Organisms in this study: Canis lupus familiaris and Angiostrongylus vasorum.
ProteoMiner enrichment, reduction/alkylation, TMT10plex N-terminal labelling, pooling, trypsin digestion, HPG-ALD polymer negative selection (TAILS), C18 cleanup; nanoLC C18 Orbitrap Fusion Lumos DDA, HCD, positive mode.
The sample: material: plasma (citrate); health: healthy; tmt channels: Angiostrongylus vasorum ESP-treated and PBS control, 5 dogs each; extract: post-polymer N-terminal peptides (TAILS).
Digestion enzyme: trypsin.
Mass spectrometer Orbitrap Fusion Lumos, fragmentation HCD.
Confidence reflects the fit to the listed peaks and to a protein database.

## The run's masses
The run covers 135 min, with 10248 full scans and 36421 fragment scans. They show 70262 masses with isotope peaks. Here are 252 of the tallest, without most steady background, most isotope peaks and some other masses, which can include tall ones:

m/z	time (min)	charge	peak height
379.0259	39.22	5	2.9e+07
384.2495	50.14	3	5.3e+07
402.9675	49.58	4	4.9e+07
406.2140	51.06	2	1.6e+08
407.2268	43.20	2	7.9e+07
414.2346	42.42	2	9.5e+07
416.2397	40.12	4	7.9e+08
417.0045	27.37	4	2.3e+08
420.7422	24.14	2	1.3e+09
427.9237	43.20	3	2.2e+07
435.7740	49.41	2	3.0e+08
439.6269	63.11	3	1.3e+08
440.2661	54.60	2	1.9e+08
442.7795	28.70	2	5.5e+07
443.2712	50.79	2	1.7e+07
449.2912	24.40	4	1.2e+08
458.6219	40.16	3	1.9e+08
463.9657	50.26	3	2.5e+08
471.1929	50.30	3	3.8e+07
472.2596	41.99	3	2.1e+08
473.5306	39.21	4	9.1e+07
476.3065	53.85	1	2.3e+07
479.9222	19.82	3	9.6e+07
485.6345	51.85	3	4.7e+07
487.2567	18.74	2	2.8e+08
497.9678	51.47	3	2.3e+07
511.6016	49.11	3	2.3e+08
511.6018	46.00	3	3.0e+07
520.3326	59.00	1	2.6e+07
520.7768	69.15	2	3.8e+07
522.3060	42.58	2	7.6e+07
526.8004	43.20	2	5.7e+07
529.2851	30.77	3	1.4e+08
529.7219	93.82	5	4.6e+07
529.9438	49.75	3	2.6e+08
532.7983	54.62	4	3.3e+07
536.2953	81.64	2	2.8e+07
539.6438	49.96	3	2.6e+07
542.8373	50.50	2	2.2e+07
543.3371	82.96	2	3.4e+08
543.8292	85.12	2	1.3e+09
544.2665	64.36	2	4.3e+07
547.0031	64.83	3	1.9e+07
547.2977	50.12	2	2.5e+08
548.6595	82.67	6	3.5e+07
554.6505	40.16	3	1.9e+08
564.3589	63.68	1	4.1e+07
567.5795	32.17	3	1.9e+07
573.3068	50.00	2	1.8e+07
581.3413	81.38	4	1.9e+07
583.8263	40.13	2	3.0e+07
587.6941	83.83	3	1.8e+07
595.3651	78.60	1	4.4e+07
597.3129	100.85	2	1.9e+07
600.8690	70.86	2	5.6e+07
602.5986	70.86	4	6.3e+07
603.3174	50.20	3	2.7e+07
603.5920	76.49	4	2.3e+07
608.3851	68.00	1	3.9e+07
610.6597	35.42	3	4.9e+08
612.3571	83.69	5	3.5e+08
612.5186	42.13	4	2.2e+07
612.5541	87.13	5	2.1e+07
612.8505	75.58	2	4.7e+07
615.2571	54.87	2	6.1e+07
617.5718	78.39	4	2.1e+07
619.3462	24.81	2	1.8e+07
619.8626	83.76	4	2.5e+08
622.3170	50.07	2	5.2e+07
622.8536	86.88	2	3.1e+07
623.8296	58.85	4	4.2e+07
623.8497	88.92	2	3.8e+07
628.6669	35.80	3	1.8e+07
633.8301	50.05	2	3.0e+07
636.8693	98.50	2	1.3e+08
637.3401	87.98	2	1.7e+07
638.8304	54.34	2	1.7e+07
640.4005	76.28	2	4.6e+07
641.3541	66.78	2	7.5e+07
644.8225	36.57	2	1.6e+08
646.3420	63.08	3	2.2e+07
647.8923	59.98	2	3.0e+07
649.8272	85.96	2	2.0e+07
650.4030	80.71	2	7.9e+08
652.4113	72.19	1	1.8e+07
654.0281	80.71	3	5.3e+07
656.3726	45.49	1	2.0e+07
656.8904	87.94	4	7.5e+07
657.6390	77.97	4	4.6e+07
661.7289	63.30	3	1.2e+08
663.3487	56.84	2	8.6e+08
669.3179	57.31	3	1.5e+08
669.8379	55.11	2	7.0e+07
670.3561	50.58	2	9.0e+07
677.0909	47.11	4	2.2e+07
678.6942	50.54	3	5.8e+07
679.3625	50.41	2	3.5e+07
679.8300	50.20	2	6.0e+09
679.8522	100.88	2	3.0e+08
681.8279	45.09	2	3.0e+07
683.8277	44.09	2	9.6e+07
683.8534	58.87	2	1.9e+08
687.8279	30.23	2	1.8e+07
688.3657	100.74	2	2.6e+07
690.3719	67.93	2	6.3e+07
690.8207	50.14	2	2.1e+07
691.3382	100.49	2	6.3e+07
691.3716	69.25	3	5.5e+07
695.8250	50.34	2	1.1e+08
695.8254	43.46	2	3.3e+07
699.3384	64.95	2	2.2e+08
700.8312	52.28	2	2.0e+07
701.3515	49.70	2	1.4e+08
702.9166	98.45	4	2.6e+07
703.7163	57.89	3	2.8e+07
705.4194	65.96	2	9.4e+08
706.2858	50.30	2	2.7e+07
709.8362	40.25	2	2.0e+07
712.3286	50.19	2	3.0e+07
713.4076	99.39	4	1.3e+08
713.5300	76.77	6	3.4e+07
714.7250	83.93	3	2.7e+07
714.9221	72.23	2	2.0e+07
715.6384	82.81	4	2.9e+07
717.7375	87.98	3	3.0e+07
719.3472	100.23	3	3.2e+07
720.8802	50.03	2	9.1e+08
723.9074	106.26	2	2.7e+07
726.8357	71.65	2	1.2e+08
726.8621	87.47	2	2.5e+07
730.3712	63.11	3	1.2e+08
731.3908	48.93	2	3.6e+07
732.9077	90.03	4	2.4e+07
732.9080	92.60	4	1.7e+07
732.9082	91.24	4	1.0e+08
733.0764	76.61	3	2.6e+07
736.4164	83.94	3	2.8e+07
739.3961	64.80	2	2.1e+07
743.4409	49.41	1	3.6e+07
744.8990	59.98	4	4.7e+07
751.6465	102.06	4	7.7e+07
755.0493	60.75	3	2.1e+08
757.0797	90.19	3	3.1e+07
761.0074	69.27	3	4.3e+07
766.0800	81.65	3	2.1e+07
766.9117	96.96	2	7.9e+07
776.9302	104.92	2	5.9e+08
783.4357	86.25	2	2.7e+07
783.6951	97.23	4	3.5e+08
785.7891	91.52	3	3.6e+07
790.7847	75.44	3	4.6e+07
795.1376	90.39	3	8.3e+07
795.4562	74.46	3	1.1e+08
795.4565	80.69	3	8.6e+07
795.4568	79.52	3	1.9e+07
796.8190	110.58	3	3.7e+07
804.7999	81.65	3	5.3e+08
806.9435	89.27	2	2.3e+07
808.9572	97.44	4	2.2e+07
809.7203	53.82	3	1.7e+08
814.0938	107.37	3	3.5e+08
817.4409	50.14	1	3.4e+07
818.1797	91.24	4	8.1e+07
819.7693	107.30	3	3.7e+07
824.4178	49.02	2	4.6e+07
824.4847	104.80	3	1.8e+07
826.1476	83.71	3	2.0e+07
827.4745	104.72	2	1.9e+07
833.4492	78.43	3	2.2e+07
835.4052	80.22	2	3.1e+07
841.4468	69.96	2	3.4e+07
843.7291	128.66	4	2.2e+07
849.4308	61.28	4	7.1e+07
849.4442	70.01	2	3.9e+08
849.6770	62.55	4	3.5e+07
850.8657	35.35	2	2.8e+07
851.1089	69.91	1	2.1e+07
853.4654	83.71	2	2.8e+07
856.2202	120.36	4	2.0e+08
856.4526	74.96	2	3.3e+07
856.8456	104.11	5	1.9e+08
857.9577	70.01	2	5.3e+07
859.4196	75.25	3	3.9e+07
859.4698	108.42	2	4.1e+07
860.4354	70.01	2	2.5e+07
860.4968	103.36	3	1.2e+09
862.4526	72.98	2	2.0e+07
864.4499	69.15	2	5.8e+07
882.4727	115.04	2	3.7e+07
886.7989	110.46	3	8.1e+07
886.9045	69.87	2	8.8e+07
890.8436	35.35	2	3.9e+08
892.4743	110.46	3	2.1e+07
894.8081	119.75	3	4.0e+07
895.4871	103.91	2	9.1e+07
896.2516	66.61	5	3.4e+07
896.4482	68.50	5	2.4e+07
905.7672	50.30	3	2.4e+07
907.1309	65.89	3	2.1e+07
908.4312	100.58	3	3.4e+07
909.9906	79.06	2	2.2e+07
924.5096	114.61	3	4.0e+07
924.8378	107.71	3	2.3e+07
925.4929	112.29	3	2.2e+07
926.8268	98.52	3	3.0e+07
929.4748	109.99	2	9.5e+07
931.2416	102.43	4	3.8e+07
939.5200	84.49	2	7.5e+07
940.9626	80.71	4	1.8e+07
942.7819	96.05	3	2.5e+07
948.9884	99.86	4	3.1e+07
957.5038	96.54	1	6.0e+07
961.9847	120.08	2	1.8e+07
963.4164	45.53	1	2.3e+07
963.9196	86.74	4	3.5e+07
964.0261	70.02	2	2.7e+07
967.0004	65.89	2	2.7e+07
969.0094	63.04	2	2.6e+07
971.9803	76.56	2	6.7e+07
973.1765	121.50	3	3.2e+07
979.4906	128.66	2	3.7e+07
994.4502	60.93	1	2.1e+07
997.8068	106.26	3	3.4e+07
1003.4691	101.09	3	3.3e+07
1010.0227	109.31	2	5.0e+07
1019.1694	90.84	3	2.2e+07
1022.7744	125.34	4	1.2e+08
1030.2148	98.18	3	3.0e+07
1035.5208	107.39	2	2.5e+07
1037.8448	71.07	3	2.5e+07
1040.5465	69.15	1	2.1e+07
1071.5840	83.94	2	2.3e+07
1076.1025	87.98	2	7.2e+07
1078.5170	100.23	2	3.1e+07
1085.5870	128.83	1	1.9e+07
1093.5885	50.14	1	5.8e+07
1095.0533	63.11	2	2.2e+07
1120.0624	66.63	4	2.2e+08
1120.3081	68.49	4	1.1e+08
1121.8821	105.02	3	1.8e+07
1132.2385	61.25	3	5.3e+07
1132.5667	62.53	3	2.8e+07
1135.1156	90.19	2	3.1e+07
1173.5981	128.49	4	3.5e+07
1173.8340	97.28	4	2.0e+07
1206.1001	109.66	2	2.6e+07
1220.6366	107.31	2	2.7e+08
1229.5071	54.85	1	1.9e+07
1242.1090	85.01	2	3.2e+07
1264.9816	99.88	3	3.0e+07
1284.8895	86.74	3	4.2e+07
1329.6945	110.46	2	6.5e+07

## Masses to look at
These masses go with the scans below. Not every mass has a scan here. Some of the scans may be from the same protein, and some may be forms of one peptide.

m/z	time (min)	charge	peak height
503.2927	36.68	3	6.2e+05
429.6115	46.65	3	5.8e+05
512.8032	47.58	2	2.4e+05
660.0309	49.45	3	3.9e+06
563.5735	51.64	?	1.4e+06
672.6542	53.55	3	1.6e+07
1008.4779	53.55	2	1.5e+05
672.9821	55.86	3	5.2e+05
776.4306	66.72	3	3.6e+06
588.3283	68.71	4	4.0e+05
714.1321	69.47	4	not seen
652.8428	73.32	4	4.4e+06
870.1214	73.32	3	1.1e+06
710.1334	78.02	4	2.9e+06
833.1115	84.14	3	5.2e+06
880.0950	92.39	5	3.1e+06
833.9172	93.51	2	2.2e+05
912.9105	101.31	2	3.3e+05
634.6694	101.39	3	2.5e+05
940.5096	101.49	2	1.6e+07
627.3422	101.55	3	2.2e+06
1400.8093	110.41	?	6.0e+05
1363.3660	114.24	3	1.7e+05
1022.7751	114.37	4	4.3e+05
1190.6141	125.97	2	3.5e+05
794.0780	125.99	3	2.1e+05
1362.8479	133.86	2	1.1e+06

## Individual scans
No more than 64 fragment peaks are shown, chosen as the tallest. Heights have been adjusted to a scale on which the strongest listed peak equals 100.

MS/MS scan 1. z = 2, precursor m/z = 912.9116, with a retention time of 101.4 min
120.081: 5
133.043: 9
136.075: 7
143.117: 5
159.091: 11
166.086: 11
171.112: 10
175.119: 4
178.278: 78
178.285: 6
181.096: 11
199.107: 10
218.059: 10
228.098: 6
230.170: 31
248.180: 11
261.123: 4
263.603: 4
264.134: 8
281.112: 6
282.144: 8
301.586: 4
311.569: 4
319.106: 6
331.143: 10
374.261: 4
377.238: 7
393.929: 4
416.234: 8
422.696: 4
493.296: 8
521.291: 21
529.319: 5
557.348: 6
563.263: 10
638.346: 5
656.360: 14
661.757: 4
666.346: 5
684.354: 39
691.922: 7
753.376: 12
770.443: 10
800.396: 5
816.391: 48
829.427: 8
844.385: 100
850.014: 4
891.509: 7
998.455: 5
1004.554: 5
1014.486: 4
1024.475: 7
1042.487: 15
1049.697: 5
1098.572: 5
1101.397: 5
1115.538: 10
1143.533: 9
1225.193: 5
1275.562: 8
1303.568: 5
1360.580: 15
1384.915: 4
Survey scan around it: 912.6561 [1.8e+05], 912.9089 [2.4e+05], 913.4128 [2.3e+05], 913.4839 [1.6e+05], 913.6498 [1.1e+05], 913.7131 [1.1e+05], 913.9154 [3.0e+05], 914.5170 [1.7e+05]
Candidate sequences:
1. (tmt)-FGSYC(cam)PTTC(cam)GIADF [0.99]
Source protein: Fibrinogen gamma chain (FGG, A0A8P0TNR1, Canis lupus)
Matched peaks:
- b5+, 844.385
- a5+, 816.391
- b4+, 684.354
- whole tag, 230.170
- b3+, 521.291
- b10+, 1360.580
- b7+, 1042.487
- a4+, 656.360
- y1+, 166.086
- internal C(cam)GI, 331.143
- a8+, 1115.538
- b8+, 1143.533
- C(cam) immonium, 133.043
- a3+, 493.296
- a9+, 1275.562
- Y immonium, 136.075
- b1+, 377.238
- b7-H2O+, 1024.475
- internal TC(cam)G, 319.106
- y2+, 281.112
- b4-H2O+, 666.346
- b9+, 1303.568
- F immonium, 120.081
- a7+, 1014.486

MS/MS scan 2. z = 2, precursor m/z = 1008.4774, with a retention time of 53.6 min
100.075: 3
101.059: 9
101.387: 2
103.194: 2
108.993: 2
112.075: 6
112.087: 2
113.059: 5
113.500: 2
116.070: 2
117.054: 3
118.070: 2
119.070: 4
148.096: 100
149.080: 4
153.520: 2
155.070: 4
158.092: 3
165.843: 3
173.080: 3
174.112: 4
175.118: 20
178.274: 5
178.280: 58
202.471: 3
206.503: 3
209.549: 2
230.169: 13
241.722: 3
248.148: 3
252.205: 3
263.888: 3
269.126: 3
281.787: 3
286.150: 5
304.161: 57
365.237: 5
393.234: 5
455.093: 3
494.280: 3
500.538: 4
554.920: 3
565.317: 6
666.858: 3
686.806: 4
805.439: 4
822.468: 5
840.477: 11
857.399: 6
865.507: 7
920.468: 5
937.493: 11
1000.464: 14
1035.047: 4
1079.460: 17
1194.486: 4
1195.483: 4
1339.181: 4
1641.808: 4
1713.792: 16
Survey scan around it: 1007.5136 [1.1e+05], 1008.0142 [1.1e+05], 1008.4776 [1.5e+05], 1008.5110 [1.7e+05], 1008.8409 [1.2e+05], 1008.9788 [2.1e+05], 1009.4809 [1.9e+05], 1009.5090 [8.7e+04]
Candidate sequences:
1. (tmt)-YTATRDNC(cam)C(cam)ILDER [0.99]
Source protein: Fibrinogen gamma chain (FGG, A0A8P0TNR1, Canis lupus)
Matched peaks:
- y2+, 304.161
- y1+, 175.118
- y8+, 1079.460
- whole tag, 230.169
- b6+, 937.493
- b3+, 565.317
- b5+, 822.468
- y2-H2O+, 286.150
- b6-NH3+, 920.468
- a1+, 365.237
- b1+, 393.234
- y9+ M+1, 1195.483
- y9+, 1194.486
- b5-NH3+, 805.439
- b2+, 494.280
- y1-NH3+, 158.092
- R-NH3 immonium, 112.087

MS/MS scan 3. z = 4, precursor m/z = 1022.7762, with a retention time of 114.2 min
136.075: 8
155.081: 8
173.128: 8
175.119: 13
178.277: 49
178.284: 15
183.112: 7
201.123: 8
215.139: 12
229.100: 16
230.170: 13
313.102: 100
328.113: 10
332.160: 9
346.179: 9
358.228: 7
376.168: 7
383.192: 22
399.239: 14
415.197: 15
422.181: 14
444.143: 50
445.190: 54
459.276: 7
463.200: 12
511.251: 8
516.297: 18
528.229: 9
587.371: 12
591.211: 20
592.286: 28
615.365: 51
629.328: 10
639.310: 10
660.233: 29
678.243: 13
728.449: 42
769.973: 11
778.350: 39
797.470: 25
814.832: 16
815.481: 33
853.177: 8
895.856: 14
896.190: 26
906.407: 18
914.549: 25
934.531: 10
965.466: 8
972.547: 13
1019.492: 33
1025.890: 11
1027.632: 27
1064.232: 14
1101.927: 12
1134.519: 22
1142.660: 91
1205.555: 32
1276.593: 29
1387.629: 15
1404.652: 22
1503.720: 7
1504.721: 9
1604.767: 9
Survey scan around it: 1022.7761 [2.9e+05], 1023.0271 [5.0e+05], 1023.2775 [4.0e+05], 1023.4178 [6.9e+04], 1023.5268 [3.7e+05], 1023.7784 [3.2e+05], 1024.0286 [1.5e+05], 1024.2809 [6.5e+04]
Candidate sequences:
1. (tmt)-QTGVISVLDPGLDQQSAPAYTLTVQAADLQGEGLSC(cam)R [0.99]
Source protein: hydroxyisourate hydrolase (LOC489647, A0A8C0MZB2, Canis lupus)
Matched peaks:
- b9+, 1142.660
- y8-NH3++, 445.190
- b4+, 615.365
- b5+, 728.449
- y7+, 778.350
- b6+, 815.481
- y9+, 1019.492
- y11+, 1205.555
- y12+, 1276.593
- y5+, 592.286
- b8+, 1027.632
- b7+, 914.549
- b6-H2O+, 797.470
- y13+, 1404.652
- internal LDPG, 383.192
- y10+, 1134.519
- y8+, 906.407
- b3+, 516.297
- y13-NH3+, 1387.629
- y3+, 422.181
- whole tag, 230.170
- y1+, 175.119
- internal TL, 215.139
- a4+, 587.371
- internal PGLDQQ, 639.310
- internal PAY, 332.160
- y14+ M+1, 1504.721
- y15+, 1604.767
- internal IS, 201.123
- internal PGLDQ, 511.251
- internal IS-CO, 173.128
- internal PG, 155.081
- Y immonium, 136.075
- y14+, 1503.720
- b2+, 459.276
- internal IS-H2O, 183.112
- b1+, 358.228

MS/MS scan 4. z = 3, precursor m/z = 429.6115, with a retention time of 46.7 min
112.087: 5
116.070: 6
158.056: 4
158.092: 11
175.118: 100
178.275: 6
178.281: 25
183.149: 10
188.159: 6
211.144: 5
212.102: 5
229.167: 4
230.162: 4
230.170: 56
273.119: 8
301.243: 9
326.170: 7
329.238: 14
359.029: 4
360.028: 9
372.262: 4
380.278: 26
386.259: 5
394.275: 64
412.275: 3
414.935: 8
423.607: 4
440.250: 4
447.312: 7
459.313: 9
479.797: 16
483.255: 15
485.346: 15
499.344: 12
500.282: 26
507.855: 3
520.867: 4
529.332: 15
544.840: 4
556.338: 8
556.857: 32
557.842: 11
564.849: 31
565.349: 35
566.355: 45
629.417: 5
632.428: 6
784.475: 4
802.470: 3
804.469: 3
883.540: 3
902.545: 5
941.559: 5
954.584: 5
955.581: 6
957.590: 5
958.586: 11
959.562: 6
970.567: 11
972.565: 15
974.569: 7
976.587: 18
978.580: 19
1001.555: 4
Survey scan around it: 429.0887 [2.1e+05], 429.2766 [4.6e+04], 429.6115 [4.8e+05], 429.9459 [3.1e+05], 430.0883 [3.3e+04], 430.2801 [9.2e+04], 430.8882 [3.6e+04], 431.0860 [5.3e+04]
Candidate sequences:
1. (tmt)-VTK(tmt)PLDR [0.80]
Source protein: hydroxyisourate hydrolase (LOC489647, A0A8C0MZB2, Canis lupus), if the peptide is right
Matched peaks:
- y1+, 175.118
- b3++, 394.275
- whole tag, 230.170
- b6++, 556.857
- y4+, 500.282
- y6++, 479.797
- y4-NH3+, 483.255
- b1+, 329.238
- b5++, 499.344
- y1-NH3+, 158.092
- y6+, 958.586
- a1+, 301.243
- y2-NH3+, 273.119
- internal PLD, 326.170
- R-NH3 immonium, 112.087
- y6-NH3+, 941.559
- parent-H2O+++, 423.607
- b2-H2O+, 412.275

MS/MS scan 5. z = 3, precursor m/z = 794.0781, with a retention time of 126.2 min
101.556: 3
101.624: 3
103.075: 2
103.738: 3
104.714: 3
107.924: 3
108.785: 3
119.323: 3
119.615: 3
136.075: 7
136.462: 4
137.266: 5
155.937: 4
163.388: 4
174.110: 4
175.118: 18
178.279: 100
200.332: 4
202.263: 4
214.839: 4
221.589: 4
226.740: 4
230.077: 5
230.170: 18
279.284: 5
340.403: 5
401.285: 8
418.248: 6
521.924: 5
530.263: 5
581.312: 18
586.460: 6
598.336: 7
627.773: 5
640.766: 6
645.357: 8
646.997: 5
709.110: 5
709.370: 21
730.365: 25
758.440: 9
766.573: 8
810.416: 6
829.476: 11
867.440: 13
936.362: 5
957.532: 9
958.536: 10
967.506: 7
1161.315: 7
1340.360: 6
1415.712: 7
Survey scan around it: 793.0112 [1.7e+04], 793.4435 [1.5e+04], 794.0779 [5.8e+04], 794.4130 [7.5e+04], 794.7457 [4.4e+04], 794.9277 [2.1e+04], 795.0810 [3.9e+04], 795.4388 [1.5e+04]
Candidate sequences:
1. (tmt)-STYQTGVDNDLQALEDLLR [0.99]
Source protein: Fibrinogen gamma chain (FGG, A0A8P0TNR1, Canis lupus)
Matched peaks:
- b4+, 709.370
- b3+, 581.312
- whole tag, 230.170
- y1+, 175.118
- b6+, 867.440
- y7+, 829.476
- y8+ M+1, 958.536
- y8+, 957.532
- y6+, 758.440
- y3+, 401.285
- y5+, 645.357
- Y immonium, 136.075
- b2+, 418.248
- b5+, 810.416

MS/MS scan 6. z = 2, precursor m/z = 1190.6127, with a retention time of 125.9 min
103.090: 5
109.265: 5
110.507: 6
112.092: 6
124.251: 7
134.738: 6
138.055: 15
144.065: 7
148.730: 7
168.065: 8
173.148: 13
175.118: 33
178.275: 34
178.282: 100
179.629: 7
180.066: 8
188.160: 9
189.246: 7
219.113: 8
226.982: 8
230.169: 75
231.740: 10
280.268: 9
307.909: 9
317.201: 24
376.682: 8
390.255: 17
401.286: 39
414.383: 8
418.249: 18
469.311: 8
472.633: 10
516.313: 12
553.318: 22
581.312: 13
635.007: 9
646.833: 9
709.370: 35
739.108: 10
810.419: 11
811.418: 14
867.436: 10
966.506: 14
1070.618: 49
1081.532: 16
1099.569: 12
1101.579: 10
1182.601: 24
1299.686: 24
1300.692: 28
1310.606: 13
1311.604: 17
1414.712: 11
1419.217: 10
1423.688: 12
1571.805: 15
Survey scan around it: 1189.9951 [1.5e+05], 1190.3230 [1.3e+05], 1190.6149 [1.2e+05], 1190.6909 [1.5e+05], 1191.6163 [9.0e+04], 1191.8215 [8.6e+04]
Same neutral mass as scan 5, at another charge and at about the same time. Recurring here: scan 5's b2+, b3+, b4+, b5+, b6+, y1+ and y3+.
Candidate sequences:
1. (tmt)-STYQTGVDNDLQALEDLLR [0.99]
Source protein: Fibrinogen gamma chain (FGG, A0A8P0TNR1, Canis lupus)
Matched peaks:
- whole tag, 230.169
- y9+, 1070.618
- y3+, 401.286
- b4+, 709.370
- y1+, 175.118
- y11+ M+1, 1300.692
- b1+, 317.201
- y11+, 1299.686
- a3+, 553.318
- b2+, 418.249
- a2+, 390.255
- b10+ M+1, 1311.604
- b8+, 1081.532
- b7+, 966.506
- b3+, 581.312
- b10+, 1310.606
- b11+, 1423.688
- y4+, 516.313
- b5+, 810.419
- y12+, 1414.712
- b6+, 867.436

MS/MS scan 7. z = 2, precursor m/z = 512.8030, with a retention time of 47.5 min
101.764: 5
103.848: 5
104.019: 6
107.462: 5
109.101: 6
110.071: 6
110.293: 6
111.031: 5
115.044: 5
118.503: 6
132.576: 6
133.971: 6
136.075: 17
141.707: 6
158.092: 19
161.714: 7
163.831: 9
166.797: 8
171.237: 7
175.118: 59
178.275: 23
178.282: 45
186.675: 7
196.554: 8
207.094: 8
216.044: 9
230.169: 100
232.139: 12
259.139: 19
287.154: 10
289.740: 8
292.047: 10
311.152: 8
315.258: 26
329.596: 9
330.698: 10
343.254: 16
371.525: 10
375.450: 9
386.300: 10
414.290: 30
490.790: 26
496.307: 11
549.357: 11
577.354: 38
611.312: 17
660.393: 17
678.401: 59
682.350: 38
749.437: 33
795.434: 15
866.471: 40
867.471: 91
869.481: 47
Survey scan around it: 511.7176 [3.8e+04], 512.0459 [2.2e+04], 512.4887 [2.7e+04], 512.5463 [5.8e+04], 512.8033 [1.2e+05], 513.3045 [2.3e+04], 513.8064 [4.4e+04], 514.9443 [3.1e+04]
Candidate sequences:
1. (tmt)-LAYTATR [0.99]
Source protein: Fibrinogen gamma chain (FGG, A0A8P0TNR1, Canis lupus)
Matched peaks:
- whole tag, 230.169
- y1+, 175.118
- b4+, 678.401
- y6+, 682.350
- b3+, 577.354
- b5+, 749.437
- b2+, 414.290
- a1+, 315.258
- y2-NH3+, 259.139
- y1-NH3+, 158.092
- y5+, 611.312
- b4-H2O+, 660.393
- Y immonium, 136.075
- b1+, 343.254
- a3+, 549.357

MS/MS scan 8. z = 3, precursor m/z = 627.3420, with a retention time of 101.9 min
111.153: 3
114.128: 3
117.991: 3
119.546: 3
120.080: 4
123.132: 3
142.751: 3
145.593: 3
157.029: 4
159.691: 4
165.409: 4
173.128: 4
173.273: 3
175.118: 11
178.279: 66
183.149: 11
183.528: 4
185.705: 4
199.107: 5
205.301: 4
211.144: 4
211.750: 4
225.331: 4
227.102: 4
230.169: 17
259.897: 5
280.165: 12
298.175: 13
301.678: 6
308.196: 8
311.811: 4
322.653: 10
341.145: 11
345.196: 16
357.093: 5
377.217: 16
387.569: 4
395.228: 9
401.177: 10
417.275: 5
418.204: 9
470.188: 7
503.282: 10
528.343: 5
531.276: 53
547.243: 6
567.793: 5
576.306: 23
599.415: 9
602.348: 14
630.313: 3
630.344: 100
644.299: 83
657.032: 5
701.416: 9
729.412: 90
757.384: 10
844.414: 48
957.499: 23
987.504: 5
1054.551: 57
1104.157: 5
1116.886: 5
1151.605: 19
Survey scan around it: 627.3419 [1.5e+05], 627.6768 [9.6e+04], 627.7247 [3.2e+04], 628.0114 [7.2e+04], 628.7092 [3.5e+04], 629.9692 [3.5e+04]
Candidate sequences:
1. (tmt)-DWVVPPLSIPENER [0.99]
Source protein: hydroxyisourate hydrolase (LOC489647, A0A8C0MZB2, Canis lupus)
Matched peaks:
- b3+, 630.344
- b4+, 729.412
- y5+, 644.299
- y9+, 1054.551
- b2+, 531.276
- y7+, 844.414
- y10++, 576.306
- y8+, 957.499
- y10+, 1151.605
- whole tag, 230.169
- b1+, 345.196
- a3+, 602.348
- internal PLS, 298.175
- internal PLS-H2O, 280.165
- internal PL-CO, 183.149
- internal PEN, 341.145
- y1+, 175.118
- y6+, 757.384
- a2+, 503.282
- y5++, 322.653
- y3-NH3+, 401.177
- a4+, 701.416
- y3+, 418.204
- internal PPLS, 395.228
- internal PPL, 308.196
- internal PENE, 470.188
- y4+, 547.243
- y10-NH3++, 567.793
- internal PE-CO, 199.107
- internal PL, 211.144
- internal PE, 227.102

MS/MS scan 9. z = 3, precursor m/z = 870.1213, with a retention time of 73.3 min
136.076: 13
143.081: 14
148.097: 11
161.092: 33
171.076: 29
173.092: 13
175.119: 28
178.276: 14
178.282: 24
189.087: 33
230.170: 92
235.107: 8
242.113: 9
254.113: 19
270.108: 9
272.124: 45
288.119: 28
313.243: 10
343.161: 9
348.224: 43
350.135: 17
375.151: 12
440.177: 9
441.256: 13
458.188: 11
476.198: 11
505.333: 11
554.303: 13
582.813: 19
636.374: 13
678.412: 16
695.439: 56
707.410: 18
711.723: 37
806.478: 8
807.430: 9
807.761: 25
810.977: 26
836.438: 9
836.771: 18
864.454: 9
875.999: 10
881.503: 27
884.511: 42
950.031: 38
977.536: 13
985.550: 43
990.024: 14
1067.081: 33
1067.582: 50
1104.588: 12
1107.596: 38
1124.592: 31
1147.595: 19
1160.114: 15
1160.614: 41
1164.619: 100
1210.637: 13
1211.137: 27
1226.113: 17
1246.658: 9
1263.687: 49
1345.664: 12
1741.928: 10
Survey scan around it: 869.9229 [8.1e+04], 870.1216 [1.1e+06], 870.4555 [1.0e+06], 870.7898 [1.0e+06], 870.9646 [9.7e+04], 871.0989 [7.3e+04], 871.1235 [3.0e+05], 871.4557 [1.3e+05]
Candidate sequences:
1. TSTADYAMFK(tmt)VGPEADK(tmt)YR [0.99]
Source protein: Fibrinogen gamma chain (FGG, A0A8P0TNR1, Canis lupus)
Matched peaks:
- y8+, 1164.619
- whole tag, 230.170
- y3+, 695.439
- y14++ M+1, 1067.582
- y9+, 1263.687
- b3-H2O+, 272.124
- y13++, 985.550
- y3++, 348.224
- y11++, 884.511
- y7+, 1107.596
- y12++, 950.031
- a2+, 161.092
- y14++, 1067.081
- b2+, 189.087
- y15++, 1124.592
- b2-H2O+, 171.076
- internal TAD, 288.119
- y1+, 175.119
- y5+, 881.503
- y17++ M+1, 1211.137
- y10++, 810.977
- y17+++ M+1, 807.761
- y8-NH3+, 1147.595
- y8++, 582.813
- internal AMFK(tmt), 707.410
- y18+++ M+1, 836.771
- internal ADY, 350.135
- y3-NH3+, 678.412
- y16++, 1160.114
- Y immonium, 136.076
- y7++, 554.303
- y5++, 441.256
- internal TA, 173.092
- internal MFK(tmt), 636.374
- y17++, 1210.637
- internal STAD, 375.151
- b10+, 1345.664
- internal FK(tmt), 505.333
- b5+, 476.198
- b5-H2O+, 458.188
- y11-NH3++, 875.999
- b4-H2O+, 343.161
- y18+++, 836.438
- internal TAD-H2O, 270.108
- y17+++, 807.430
- y9-NH3+, 1246.658
- internal YA, 235.107

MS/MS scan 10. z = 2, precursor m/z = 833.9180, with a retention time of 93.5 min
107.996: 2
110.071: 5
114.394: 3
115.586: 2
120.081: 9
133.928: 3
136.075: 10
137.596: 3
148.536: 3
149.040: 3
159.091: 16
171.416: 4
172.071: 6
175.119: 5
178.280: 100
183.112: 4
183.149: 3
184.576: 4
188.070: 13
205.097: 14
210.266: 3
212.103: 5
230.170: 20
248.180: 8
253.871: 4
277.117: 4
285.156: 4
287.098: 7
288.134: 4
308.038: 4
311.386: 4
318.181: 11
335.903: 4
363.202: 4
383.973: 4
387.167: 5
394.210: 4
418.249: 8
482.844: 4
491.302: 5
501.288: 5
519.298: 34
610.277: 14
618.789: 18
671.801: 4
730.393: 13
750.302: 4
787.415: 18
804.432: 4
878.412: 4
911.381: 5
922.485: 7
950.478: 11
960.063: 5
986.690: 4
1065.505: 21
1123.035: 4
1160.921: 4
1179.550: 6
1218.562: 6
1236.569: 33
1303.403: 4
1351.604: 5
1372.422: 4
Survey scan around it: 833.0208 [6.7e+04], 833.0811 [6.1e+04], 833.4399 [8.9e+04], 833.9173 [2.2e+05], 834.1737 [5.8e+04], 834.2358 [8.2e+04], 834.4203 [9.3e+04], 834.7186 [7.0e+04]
Candidate sequences:
1. (tmt)-TSTPNGYDNGIIW [0.99]
Source protein: Fibrinogen gamma chain (FGG, A0A8P0TNR1, Canis lupus)
Matched peaks:
- b3+, 519.298
- b10+, 1236.569
- b8+, 1065.505
- whole tag, 230.170
- b6+, 787.415
- W immonium, 159.091
- y1+, 205.097
- b5+, 730.393
- b7+, 950.478
- y2+, 318.181
- Y immonium, 136.075
- b2+, 418.249
- internal DNG, 287.098
- a7+, 922.485
- b9+, 1179.550
- b10-H2O+, 1218.562
- a3+, 491.302
- b3-H2O+, 501.288
- internal NGI, 285.156

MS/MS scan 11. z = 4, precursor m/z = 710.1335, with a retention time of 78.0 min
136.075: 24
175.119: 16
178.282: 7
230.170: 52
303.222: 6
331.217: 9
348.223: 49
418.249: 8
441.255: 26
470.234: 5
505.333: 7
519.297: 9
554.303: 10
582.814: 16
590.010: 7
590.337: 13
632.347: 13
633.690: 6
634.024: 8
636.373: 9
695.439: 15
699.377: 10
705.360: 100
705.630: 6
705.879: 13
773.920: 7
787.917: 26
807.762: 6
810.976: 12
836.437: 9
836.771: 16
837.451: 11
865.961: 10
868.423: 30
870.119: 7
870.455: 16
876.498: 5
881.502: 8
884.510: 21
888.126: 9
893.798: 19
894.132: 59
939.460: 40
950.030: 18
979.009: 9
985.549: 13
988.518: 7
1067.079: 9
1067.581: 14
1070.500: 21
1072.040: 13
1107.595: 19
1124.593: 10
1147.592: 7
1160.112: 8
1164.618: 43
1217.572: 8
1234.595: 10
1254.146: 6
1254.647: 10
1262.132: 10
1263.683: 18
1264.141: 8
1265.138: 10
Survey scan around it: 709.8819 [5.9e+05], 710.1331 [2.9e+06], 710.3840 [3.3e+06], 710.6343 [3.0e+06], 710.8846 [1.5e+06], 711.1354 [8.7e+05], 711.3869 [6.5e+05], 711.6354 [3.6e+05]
Compared with scan 9, this peptide measures about 229.16 Da heavier. Shared peaks include that scan's y10++, y11++, y12++, y13++, y14++, y15++, y16++ and y18+++. Shifted by that mass: scan 9's b2+ to 418.249, b5+ to 705.360.
Candidate sequences:
1. (tmt)-TSTADYAMFK(tmt)VGPEADK(tmt)YR [0.99]
Source protein: Fibrinogen gamma chain (FGG, A0A8P0TNR1, Canis lupus)
Matched peaks:
- b5+, 705.360
- whole tag, 230.170
- y3++, 348.223
- y8+, 1164.618
- b7+, 939.460
- b6+, 868.423
- b10++, 787.917
- y5++, 441.255
- Y immonium, 136.075
- y11++, 884.510
- b8+, 1070.500
- y7+, 1107.595
- y12++, 950.030
- y9+, 1263.683
- y18+++ M+1, 836.771
- y1+, 175.119
- y8++, 582.814
- y3+, 695.439
- y14++ M+1, 1067.581
- y13++, 985.549
- b16++, 1072.040
- parent-NH3++++, 705.879
- b4+, 590.337
- y9++, 632.347
- y10++, 810.976
- b11++, 837.451
- y7++, 554.303
- y15++, 1124.593
- y18++ M+1, 1254.647
- b12++, 865.961
- internal MFK(tmt), 636.373
- b3+, 519.297
- y14++, 1067.079
- b14++, 979.009
- b1+, 331.217
- y18+++, 836.437
- y12+++ M+1, 634.024
- b9+, 1217.572
- y16++, 1160.112
- y5+, 881.502
- b2+, 418.249
- internal FK(tmt), 505.333
- y8-NH3+, 1147.592
- y11+++, 590.010
- parent-H2O++++, 705.630
- a1+, 303.222
- y18++, 1254.146
- y12+++, 633.690

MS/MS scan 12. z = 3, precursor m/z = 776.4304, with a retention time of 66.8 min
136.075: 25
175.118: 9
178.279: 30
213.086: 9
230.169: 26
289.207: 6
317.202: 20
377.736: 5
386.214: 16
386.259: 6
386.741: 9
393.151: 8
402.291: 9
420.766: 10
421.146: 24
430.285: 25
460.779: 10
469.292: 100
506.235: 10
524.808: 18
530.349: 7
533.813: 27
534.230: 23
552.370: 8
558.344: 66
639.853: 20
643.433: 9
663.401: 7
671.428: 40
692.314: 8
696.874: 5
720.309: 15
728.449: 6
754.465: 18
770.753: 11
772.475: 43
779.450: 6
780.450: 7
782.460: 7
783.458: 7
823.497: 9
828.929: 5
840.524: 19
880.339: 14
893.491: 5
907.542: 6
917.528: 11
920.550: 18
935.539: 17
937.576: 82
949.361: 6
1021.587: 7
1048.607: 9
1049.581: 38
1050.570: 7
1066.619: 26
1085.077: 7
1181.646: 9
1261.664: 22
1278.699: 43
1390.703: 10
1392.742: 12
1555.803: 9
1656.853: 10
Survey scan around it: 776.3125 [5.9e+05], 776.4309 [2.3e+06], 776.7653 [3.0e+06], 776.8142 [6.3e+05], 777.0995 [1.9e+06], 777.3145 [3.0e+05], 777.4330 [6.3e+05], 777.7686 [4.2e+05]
Candidate sequences:
1. (tmt)-SIQITYNPDEPPK(tmt)PNR [0.99]
Source protein: Fibrinogen gamma chain (FGG, A0A8P0TNR1, Canis lupus)
Matched peaks:
- y6++, 469.292
- y6+, 937.576
- b3+, 558.344
- y9+, 1278.699
- b5+, 772.475
- b4+, 671.428
- b7+, 1049.581
- y7++, 533.813
- y7+, 1066.619
- whole tag, 230.169
- Y immonium, 136.075
- b2+, 430.285
- b9+, 1261.664
- y9++, 639.853
- b1+, 317.202
- y5+, 840.524
- y6-NH3+, 920.550
- b5-H2O+, 754.465
- y7-H2O++, 524.808
- b6+, 935.539
- y3+, 386.214
- y10+, 1392.742
- parent-NH3+++, 770.753
- b6-H2O+, 917.528
- b10+, 1390.703
- y6-NH3++, 460.779
- y12+, 1656.853
- y5++, 420.766
- y11+, 1555.803
- a4+, 643.433
- y1+, 175.118
- y7-H2O+, 1048.607
- y8+, 1181.646
- a2+, 402.291
- y5-NH3+, 823.497
- internal PD, 213.086
- internal PPK(tmt), 552.370
- a7+, 1021.587
- a3+, 530.349
- a6+, 907.542
- a1+, 289.207
- internal PDEPPK(tmt), 893.491
- y12++, 828.929
- y10++, 696.874

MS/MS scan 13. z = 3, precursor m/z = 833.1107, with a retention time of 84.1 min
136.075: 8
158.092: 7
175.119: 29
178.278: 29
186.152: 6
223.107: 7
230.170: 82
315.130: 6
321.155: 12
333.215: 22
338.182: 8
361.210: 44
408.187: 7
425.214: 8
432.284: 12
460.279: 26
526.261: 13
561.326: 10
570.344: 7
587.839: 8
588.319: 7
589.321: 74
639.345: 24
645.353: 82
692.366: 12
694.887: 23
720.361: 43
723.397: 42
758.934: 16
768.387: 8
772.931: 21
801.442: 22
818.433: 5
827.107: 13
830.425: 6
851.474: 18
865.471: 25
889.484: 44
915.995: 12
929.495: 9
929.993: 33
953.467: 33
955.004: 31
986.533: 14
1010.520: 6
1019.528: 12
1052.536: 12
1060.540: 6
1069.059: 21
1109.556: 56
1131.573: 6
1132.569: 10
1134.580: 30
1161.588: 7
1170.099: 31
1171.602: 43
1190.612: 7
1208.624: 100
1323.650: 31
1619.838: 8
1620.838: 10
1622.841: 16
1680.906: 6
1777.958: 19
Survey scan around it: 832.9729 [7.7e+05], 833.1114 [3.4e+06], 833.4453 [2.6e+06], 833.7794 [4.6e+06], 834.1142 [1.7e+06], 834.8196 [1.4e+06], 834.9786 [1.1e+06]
Candidate sequences:
1. (tmt)-MVEMPK(tmt)DVGVGQEITSYR [0.99]
Source protein: hydroxyisourate hydrolase (LOC489647, A0A8C0MZB2, Canis lupus)
Matched peaks:
- y11+, 1208.624
- whole tag, 230.170
- b7++, 645.353
- b3+, 589.321
- y10+, 1109.556
- b1+, 361.210
- y14++, 889.484
- b4+, 720.361
- b9++, 723.397
- y8+, 953.467
- b13++, 929.993
- y12+, 1323.650
- y15++, 955.004
- y1+, 175.119
- b2+, 460.279
- b12++, 865.471
- y5+, 639.345
- b8++, 694.887
- a1+, 333.215
- b11++, 801.442
- b10++, 772.931
- y17++, 1069.059
- y14+, 1777.958
- b14++, 986.533
- y4+, 526.261
- parent-H2O+++, 827.107
- y16++, 1019.528
- a2+, 432.284
- y2-NH3+, 321.155
- y9+, 1052.536
- a4+, 692.366
- a3+, 561.326
- y2+, 338.182
- Y immonium, 136.075
- y3+, 425.214
- y6+, 768.387
- b6++, 587.839
- internal PK(tmt)D, 570.344
- y3-NH3+, 408.187
- y11-H2O+, 1190.612
- y1-NH3+, 158.092
- internal GQE, 315.130
- y16-H2O++, 1010.520
- y13+, 1680.906
- y17-NH3++, 1060.540

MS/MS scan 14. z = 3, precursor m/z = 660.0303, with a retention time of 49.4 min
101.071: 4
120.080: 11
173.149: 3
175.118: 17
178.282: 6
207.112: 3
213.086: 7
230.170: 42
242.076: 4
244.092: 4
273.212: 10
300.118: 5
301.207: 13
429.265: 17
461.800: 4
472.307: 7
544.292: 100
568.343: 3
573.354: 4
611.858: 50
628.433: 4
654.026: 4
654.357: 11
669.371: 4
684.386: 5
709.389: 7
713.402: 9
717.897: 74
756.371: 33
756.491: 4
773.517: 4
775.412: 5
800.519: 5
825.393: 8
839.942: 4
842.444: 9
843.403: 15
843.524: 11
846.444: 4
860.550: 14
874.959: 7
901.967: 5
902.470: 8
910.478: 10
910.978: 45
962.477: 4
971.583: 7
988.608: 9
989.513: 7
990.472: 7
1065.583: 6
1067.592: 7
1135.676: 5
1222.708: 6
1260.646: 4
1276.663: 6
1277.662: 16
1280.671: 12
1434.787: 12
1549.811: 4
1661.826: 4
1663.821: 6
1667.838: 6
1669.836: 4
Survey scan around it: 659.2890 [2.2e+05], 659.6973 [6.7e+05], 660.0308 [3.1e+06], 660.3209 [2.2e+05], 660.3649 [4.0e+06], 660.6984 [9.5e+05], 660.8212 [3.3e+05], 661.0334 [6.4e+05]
Candidate sequences:
1. (tmt)-AQDPDSFQSQK(tmt)IR [0.99]
Source protein: hydroxyisourate hydrolase (LOC489647, A0A8C0MZB2, Canis lupus)
Matched peaks:
- b3+, 544.292
- y10++, 717.897
- y8++, 611.858
- whole tag, 230.170
- b5+, 756.371
- y1+, 175.118
- b2+, 429.265
- b6+, 843.403
- y5+, 860.550
- b1+, 301.207
- y10+, 1434.787
- F immonium, 120.080
- y5-NH3+, 843.524
- parent-NH3+++, 654.357
- a1+, 273.212
- y6+, 988.608
- b6-H2O+, 825.393
- b7+, 990.472
- y10-NH3++, 709.389
- internal DP, 213.086
- y6-NH3+, 971.583
- y8+, 1222.708
- y11++, 775.412
- internal PDS, 300.118
- y7+, 1135.676
- y9++, 669.371
- y3-NH3+, 628.433
- y11+, 1549.811
- y4+, 773.517
- internal SQK(tmt), 573.354
- y4-NH3+, 756.491
- parent-H2O+++, 654.026
- Q immonium, 101.071
- internal QD, 244.092
- a7+, 962.477
- y7++, 568.343

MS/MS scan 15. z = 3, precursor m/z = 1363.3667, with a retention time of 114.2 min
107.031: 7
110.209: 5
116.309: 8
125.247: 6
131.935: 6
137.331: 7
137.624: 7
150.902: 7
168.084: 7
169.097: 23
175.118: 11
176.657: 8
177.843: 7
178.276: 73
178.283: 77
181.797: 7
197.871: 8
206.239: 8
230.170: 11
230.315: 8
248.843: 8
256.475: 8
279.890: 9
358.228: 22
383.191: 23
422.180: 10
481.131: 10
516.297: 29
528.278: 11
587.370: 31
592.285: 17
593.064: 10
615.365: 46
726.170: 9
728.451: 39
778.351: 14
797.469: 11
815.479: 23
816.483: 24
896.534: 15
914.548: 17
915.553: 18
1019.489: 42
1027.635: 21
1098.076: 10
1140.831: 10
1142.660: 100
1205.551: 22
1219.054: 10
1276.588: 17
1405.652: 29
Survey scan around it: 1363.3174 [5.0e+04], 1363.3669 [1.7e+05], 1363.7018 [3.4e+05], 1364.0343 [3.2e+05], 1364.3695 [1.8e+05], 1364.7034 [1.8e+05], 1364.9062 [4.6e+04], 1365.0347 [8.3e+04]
Same neutral mass as scan 3, in a different charge state and at about the same time. Shared peaks include scan 3's b9+, y1+, y3+, y5+, y7+, y9+, y11+ and y12+.
Candidate sequences:
1. (tmt)-QTGVISVLDPGLDQQSAPAYTLTVQAADLQGEGLSC(cam)R [0.90]
Source protein: hydroxyisourate hydrolase (LOC489647, A0A8C0MZB2, Canis lupus)
Matched peaks:
- b9+, 1142.660
- b4+, 615.365
- y9+, 1019.489
- b5+, 728.451
- a4+, 587.370
- b3+, 516.297
- b6+ M+1, 816.483
- b6+, 815.479
- internal AP, 169.097
- internal LDPG, 383.191
- y11+, 1205.551
- b1+, 358.228
- b8+, 1027.635
- b7+ M+1, 915.553
- y5+, 592.285
- b7+, 914.548
- y12+, 1276.588
- b7-H2O+, 896.534
- y7+, 778.351
- whole tag, 230.170
- y1+, 175.118
- b6-H2O+, 797.469
- y3+, 422.180

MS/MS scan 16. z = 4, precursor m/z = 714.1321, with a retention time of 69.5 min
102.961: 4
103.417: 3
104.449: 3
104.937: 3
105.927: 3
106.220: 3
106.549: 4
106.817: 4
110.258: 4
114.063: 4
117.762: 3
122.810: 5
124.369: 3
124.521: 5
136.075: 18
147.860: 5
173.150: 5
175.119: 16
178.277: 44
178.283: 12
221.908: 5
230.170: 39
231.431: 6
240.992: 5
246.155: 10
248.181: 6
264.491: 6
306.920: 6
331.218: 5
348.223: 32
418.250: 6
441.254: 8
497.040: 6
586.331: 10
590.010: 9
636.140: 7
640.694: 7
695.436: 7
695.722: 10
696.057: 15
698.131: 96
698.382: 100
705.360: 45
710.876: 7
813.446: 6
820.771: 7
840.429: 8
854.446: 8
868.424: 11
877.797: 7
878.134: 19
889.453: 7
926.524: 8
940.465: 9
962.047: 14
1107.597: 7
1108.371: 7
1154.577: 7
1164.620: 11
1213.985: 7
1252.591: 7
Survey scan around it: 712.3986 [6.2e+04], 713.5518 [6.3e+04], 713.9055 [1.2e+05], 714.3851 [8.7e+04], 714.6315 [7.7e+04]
Compared with scan 11, the neutral mass is about 15.99 Da heavier. Recurring here: scan 11's b6+, y1+, y3+, y3++, y5++, y7+, y8+ and y11+++.
Candidate sequences:
1. (tmt)-TSTADYAM(ox)FK(tmt)VGPEADK(tmt)YR [0.99]
Source protein: Fibrinogen gamma chain (FGG, A0A8P0TNR1, Canis lupus)
Matched peaks:
- parent-CH4SO++++ M+1, 698.382
- parent-CH4SO++++, 698.131
- b5+, 705.360
- whole tag, 230.170
- y3++, 348.223
- Y immonium, 136.075
- y1+, 175.119
- y8+, 1164.620
- b6+, 868.424
- y11+++, 590.010
- y5++, 441.254
- a6+, 840.429
- y3+, 695.436
- y7+, 1107.597
- b2+, 418.250
- b1+, 331.218

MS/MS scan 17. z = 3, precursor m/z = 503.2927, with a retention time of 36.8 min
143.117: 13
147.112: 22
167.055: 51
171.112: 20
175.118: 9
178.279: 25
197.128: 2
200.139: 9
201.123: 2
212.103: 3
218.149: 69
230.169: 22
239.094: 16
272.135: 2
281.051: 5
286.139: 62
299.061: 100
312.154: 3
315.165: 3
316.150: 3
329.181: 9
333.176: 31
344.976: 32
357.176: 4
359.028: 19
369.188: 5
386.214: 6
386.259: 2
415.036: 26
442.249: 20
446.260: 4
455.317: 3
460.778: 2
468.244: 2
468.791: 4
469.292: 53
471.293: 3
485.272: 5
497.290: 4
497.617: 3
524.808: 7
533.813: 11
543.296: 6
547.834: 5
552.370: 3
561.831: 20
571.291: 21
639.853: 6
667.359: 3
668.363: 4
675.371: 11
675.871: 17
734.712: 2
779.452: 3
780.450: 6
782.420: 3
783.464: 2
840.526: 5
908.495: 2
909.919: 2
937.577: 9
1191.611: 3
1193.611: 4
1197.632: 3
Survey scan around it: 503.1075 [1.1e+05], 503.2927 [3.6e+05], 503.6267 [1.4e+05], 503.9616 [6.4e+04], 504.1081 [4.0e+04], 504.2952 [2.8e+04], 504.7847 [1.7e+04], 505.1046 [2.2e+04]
Relative to scan 12, this peptide measures about 819.41 Da lighter. Recurring here: scan 12's y1+, y3+, y5+, y6+, y6++ and y7++. Moved by the same mass: that scan's b9+ to 442.249 (b2+ here), b10+ to 571.291 (b3+ here).
Candidate sequences:
1. (tmt)-PDEPPK(tmt)PNR [0.99]
Source protein: Fibrinogen gamma chain (FGG, A0A8P0TNR1, Canis lupus)
Matched peaks:
- y6++, 469.292
- whole tag, 230.169
- b3+, 571.291
- b2+, 442.249
- b6++, 561.831
- y7++, 533.813
- y6+, 937.577
- y1+, 175.118
- y7-H2O++, 524.808
- y3+, 386.214
- a3+, 543.296
- y5+, 840.526
- y3-NH3+, 369.188
- parent-H2O+++, 497.290
- parent-NH3+++, 497.617
- internal PPK(tmt), 552.370
- y2-NH3+, 272.135
- y6-NH3++, 460.778

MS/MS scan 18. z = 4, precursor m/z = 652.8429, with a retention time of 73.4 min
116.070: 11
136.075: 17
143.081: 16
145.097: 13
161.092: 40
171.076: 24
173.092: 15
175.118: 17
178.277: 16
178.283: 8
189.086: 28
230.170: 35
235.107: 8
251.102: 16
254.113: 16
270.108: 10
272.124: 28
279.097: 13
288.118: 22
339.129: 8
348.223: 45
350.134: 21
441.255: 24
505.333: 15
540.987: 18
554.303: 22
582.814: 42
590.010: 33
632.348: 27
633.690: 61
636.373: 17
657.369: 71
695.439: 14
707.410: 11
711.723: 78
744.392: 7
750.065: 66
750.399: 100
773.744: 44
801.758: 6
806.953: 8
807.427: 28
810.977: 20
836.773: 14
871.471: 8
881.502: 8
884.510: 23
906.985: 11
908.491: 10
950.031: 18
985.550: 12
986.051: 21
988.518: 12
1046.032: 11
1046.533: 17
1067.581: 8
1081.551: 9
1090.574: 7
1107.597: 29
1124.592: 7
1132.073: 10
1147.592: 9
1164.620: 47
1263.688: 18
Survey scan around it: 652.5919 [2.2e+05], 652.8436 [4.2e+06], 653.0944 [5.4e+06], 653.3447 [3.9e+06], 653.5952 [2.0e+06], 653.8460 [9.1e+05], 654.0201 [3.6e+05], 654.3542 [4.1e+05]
Same neutral mass as scan 9, at another charge and at about the same time. Recurring here: that scan's y8++, y9+, y10++, y11++, y12++, y13++, y15++ and y17+++.
Candidate sequences:
1. TSTADYAMFK(tmt)VGPEADK(tmt)YR [0.99]
Source protein: Fibrinogen gamma chain (FGG, A0A8P0TNR1, Canis lupus)
Matched peaks:
- y15+++ M+1, 750.399
- y14+++, 711.723
- y13+++, 657.369
- y15+++, 750.065
- y12+++, 633.690
- y8+, 1164.620
- y3++, 348.223
- y16+++, 773.744
- y8++, 582.814
- a2+, 161.092
- whole tag, 230.170
- y11+++, 590.010
- y7+, 1107.597
- y17+++, 807.427
- b2+, 189.086
- b3-H2O+, 272.124
- y9++, 632.348
- b2-H2O+, 171.076
- y5++, 441.255
- y11++, 884.510
- y7++, 554.303
- internal TAD, 288.118
- y13++ M+1, 986.051
- internal ADY, 350.134
- y10++, 810.977
- y12++, 950.031
- y10+++, 540.987
- y9+, 1263.688
- y1+, 175.118
- internal MFK(tmt), 636.373
- Y immonium, 136.075
- internal DY-CO, 251.102
- internal TA, 173.092
- internal FK(tmt), 505.333
- y3+, 695.439
- internal TA-CO, 145.097
- internal DY, 279.097
- y13++, 985.550
- internal AMFK(tmt), 707.410
- internal TAD-H2O, 270.108
- y8-NH3+, 1147.592
- y5+, 881.502
- internal YA, 235.107
- y15++, 1124.592
- y7-NH3+, 1090.574

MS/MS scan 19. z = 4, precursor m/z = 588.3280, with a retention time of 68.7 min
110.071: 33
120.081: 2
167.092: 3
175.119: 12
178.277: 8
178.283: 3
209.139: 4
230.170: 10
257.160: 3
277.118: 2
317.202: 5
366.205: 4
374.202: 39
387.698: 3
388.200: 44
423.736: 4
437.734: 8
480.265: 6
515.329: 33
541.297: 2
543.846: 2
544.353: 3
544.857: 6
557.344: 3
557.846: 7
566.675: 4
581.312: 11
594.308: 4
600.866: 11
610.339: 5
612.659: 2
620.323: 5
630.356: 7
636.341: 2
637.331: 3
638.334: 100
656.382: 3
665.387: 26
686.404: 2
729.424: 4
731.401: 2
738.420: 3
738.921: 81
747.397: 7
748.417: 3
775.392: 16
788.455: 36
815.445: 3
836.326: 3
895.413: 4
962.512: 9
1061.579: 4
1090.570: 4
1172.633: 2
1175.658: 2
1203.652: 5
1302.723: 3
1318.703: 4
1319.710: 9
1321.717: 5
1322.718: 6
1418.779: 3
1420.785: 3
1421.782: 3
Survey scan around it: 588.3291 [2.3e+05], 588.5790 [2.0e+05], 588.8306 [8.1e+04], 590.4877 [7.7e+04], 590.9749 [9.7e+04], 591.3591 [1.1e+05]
Candidate sequences:
1. (tmt)-SYTGHVFENK(tmt)VDAGIVR [0.99]
Source protein: hydroxyisourate hydrolase (LOC489647, A0A8C0MZB2, Canis lupus)
Matched peaks:
- b4+, 638.334
- y11++, 738.921
- b5++, 388.200
- y12++, 788.455
- H immonium, 110.071
- y5+, 515.329
- y10++, 665.387
- b5+, 775.392
- y1+, 175.119
- b3+, 581.312
- y9++, 600.866
- whole tag, 230.170
- b6++, 437.734
- a5+, 747.397
- y6+, 630.356
- b2+, 480.265
- b1+, 317.202
- b4-H2O+, 620.323
- a4+, 610.339
- y7+, 729.424
- y2-NH3+, 257.160
- y10-H2O++, 656.382
- y8++ M+1, 544.353
- internal FENK(tmt), 748.417
- b12+++, 612.659
- y8++, 543.846
- b13+++, 636.341
- internal NK(tmt)VD, 686.404
- F immonium, 120.081
- b10+++, 541.297
- internal FE, 277.118

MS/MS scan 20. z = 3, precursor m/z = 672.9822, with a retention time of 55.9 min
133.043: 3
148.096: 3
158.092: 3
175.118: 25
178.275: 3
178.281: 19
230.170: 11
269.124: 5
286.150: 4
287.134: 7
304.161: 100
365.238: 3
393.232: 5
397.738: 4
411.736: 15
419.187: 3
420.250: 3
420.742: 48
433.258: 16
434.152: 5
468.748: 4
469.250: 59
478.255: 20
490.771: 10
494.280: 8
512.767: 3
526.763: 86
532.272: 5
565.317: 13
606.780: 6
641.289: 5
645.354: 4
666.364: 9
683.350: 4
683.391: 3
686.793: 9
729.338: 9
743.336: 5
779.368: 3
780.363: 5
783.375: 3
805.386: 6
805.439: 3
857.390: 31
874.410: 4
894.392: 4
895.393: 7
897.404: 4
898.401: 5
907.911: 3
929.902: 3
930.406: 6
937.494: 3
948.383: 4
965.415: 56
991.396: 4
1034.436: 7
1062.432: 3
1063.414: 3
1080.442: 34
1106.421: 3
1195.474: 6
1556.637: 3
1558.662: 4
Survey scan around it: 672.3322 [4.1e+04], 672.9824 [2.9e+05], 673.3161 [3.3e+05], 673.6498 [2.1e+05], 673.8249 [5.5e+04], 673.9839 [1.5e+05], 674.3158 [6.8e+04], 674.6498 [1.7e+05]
Relative to scan 2, the neutral mass is about 0.98 Da heavier. The peaks in common include scan 2's b1+, b2+, b3+, b6+, y1+ and y2+. Moved by the same mass: scan 2's y8+ to 1080.442, y9+ to 1195.474.
Candidate sequences:
1. (tmt)-YTATRDN(deam)C(cam)C(cam)ILDER [0.99]
Source protein: Fibrinogen gamma chain (FGG, A0A8P0TNR1, Canis lupus)
Matched peaks:
- y2+, 304.161
- b7++, 526.763
- b6++, 469.250
- y7+, 965.415
- y8+, 1080.442
- b12++, 857.390
- y1+, 175.118
- b5++, 411.736
- b3+, 565.317
- whole tag, 230.170
- b9++, 686.793
- b4+, 666.364
- b2+, 494.280
- y2-NH3+, 287.134
- y6+, 805.386
- y9+, 1195.474
- b8++, 606.780
- b10++, 743.336
- b1+, 393.232
- y4+, 532.272
- internal C(cam)C(cam)I, 434.152
- y2-H2O+, 286.150
- y7-NH3+, 948.383
- y5+, 645.354
- y8-NH3+, 1063.414
- C(cam) immonium, 133.043
- b5-NH3+, 805.439
- y1-NH3+, 158.092
- y8-H2O+, 1062.432
- y3+, 419.187
- a1+, 365.238
- b6+, 937.494

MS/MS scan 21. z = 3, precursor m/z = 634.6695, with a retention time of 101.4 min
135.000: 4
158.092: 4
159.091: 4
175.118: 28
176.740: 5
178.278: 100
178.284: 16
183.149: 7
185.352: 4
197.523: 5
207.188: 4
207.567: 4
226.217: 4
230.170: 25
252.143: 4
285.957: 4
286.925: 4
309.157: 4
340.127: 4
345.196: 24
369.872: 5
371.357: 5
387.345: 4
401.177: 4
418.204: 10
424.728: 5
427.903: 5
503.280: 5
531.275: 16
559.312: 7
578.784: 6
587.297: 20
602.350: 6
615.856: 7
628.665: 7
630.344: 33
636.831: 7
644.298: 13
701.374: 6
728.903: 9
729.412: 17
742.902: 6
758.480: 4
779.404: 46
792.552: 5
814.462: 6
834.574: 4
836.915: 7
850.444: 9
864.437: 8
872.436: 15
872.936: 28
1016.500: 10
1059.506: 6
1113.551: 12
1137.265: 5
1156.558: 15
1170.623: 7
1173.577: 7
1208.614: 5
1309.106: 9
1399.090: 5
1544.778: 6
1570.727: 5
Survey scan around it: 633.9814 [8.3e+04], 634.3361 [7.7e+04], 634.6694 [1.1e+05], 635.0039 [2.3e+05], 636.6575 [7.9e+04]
Candidate sequences:
1. (tmt)-DWVVPPLSIPENER with a sodium ion in place of a proton (+21.982 Da) (unlocalised) [0.40]
Source protein: hydroxyisourate hydrolase (LOC489647, A0A8C0MZB2, Canis lupus), if the peptide is right
Matched peaks:
- y13++, 779.404
- b3+, 630.344
- y1+, 175.118
- whole tag, 230.170
- b1+, 345.196
- y10++, 587.297
- b4+, 729.412
- b2+, 531.275
- y10-NH3+, 1156.558
- y3+, 418.204
- y10+, 1173.577
- y11++, 636.831
- parent-H2O+++, 628.665
- y9-NH3+, 1059.506
- y10-NH3++, 578.784
- a3+, 602.350
- a2+, 503.280
- W immonium, 159.091
- y3-NH3+, 401.177
- y1-NH3+, 158.092

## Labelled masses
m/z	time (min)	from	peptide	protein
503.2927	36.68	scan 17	(tmt)-PDEPPK(tmt)PNR	FGG
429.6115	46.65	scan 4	(tmt)-VTK(tmt)PLDR (uncertain)	hydroxyisourate hydrolase (A0A8C0MZB2), if the peptide is right
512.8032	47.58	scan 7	(tmt)-LAYTATR	FGG
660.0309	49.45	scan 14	(tmt)-AQDPDSFQSQK(tmt)IR	hydroxyisourate hydrolase (A0A8C0MZB2)
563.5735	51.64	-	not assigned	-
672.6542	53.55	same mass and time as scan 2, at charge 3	(tmt)-YTATRDNC(cam)C(cam)ILDER	FGG
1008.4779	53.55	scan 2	(tmt)-YTATRDNC(cam)C(cam)ILDER	FGG
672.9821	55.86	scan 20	(tmt)-YTATRDN(deam)C(cam)C(cam)ILDER	FGG
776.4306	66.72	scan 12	(tmt)-SIQITYNPDEPPK(tmt)PNR	FGG
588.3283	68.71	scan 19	(tmt)-SYTGHVFENK(tmt)VDAGIVR	hydroxyisourate hydrolase (A0A8C0MZB2)
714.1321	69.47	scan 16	(tmt)-TSTADYAM(ox)FK(tmt)VGPEADK(tmt)YR	FGG
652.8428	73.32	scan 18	TSTADYAMFK(tmt)VGPEADK(tmt)YR	FGG
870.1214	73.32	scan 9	TSTADYAMFK(tmt)VGPEADK(tmt)YR	FGG
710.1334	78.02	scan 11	(tmt)-TSTADYAMFK(tmt)VGPEADK(tmt)YR	FGG
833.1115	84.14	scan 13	(tmt)-MVEMPK(tmt)DVGVGQEITSYR	hydroxyisourate hydrolase (A0A8C0MZB2)
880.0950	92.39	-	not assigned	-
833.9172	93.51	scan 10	(tmt)-TSTPNGYDNGIIW	FGG
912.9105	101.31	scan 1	(tmt)-FGSYC(cam)PTTC(cam)GIADF	FGG
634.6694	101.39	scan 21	(tmt)-DWVVPPLSIPENER with a sodium ion in place of a proton (+21.982 Da) (unlocalised) (only a guess)	hydroxyisourate hydrolase (A0A8C0MZB2), if the peptide is right
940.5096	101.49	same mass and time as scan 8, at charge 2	(tmt)-DWVVPPLSIPENER	hydroxyisourate hydrolase (A0A8C0MZB2)
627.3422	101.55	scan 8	(tmt)-DWVVPPLSIPENER	hydroxyisourate hydrolase (A0A8C0MZB2)
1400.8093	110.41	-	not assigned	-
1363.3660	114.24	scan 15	(tmt)-QTGVISVLDPGLDQQSAPAYTLTVQAADLQGEGLSC(cam)R	hydroxyisourate hydrolase (A0A8C0MZB2)
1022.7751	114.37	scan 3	(tmt)-QTGVISVLDPGLDQQSAPAYTLTVQAADLQGEGLSC(cam)R	hydroxyisourate hydrolase (A0A8C0MZB2)
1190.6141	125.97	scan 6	(tmt)-STYQTGVDNDLQALEDLLR	FGG
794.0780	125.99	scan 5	(tmt)-STYQTGVDNDLQALEDLLR	FGG
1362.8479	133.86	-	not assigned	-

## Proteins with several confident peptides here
- Scans 1, 2, 5, 6, 7, 9, 10, 11, 12, 16, 17, 18 and 20: 8 peptides of Fibrinogen gamma chain (FGG, A0A8P0TNR1, Canis lupus). These scans cover residues 25-54, 56-74, 89-104, 283-301 and 383-395 of its 445 residues.
- Scans 3, 8, 13, 14, 15 and 19: 5 peptides of hydroxyisourate hydrolase (LOC489647, A0A8C0MZB2, Canis lupus). These scans cover residues 138-151, 305-341, 362-378 and 474-504 of its 770 residues. Scans 4 and 21 may belong here too.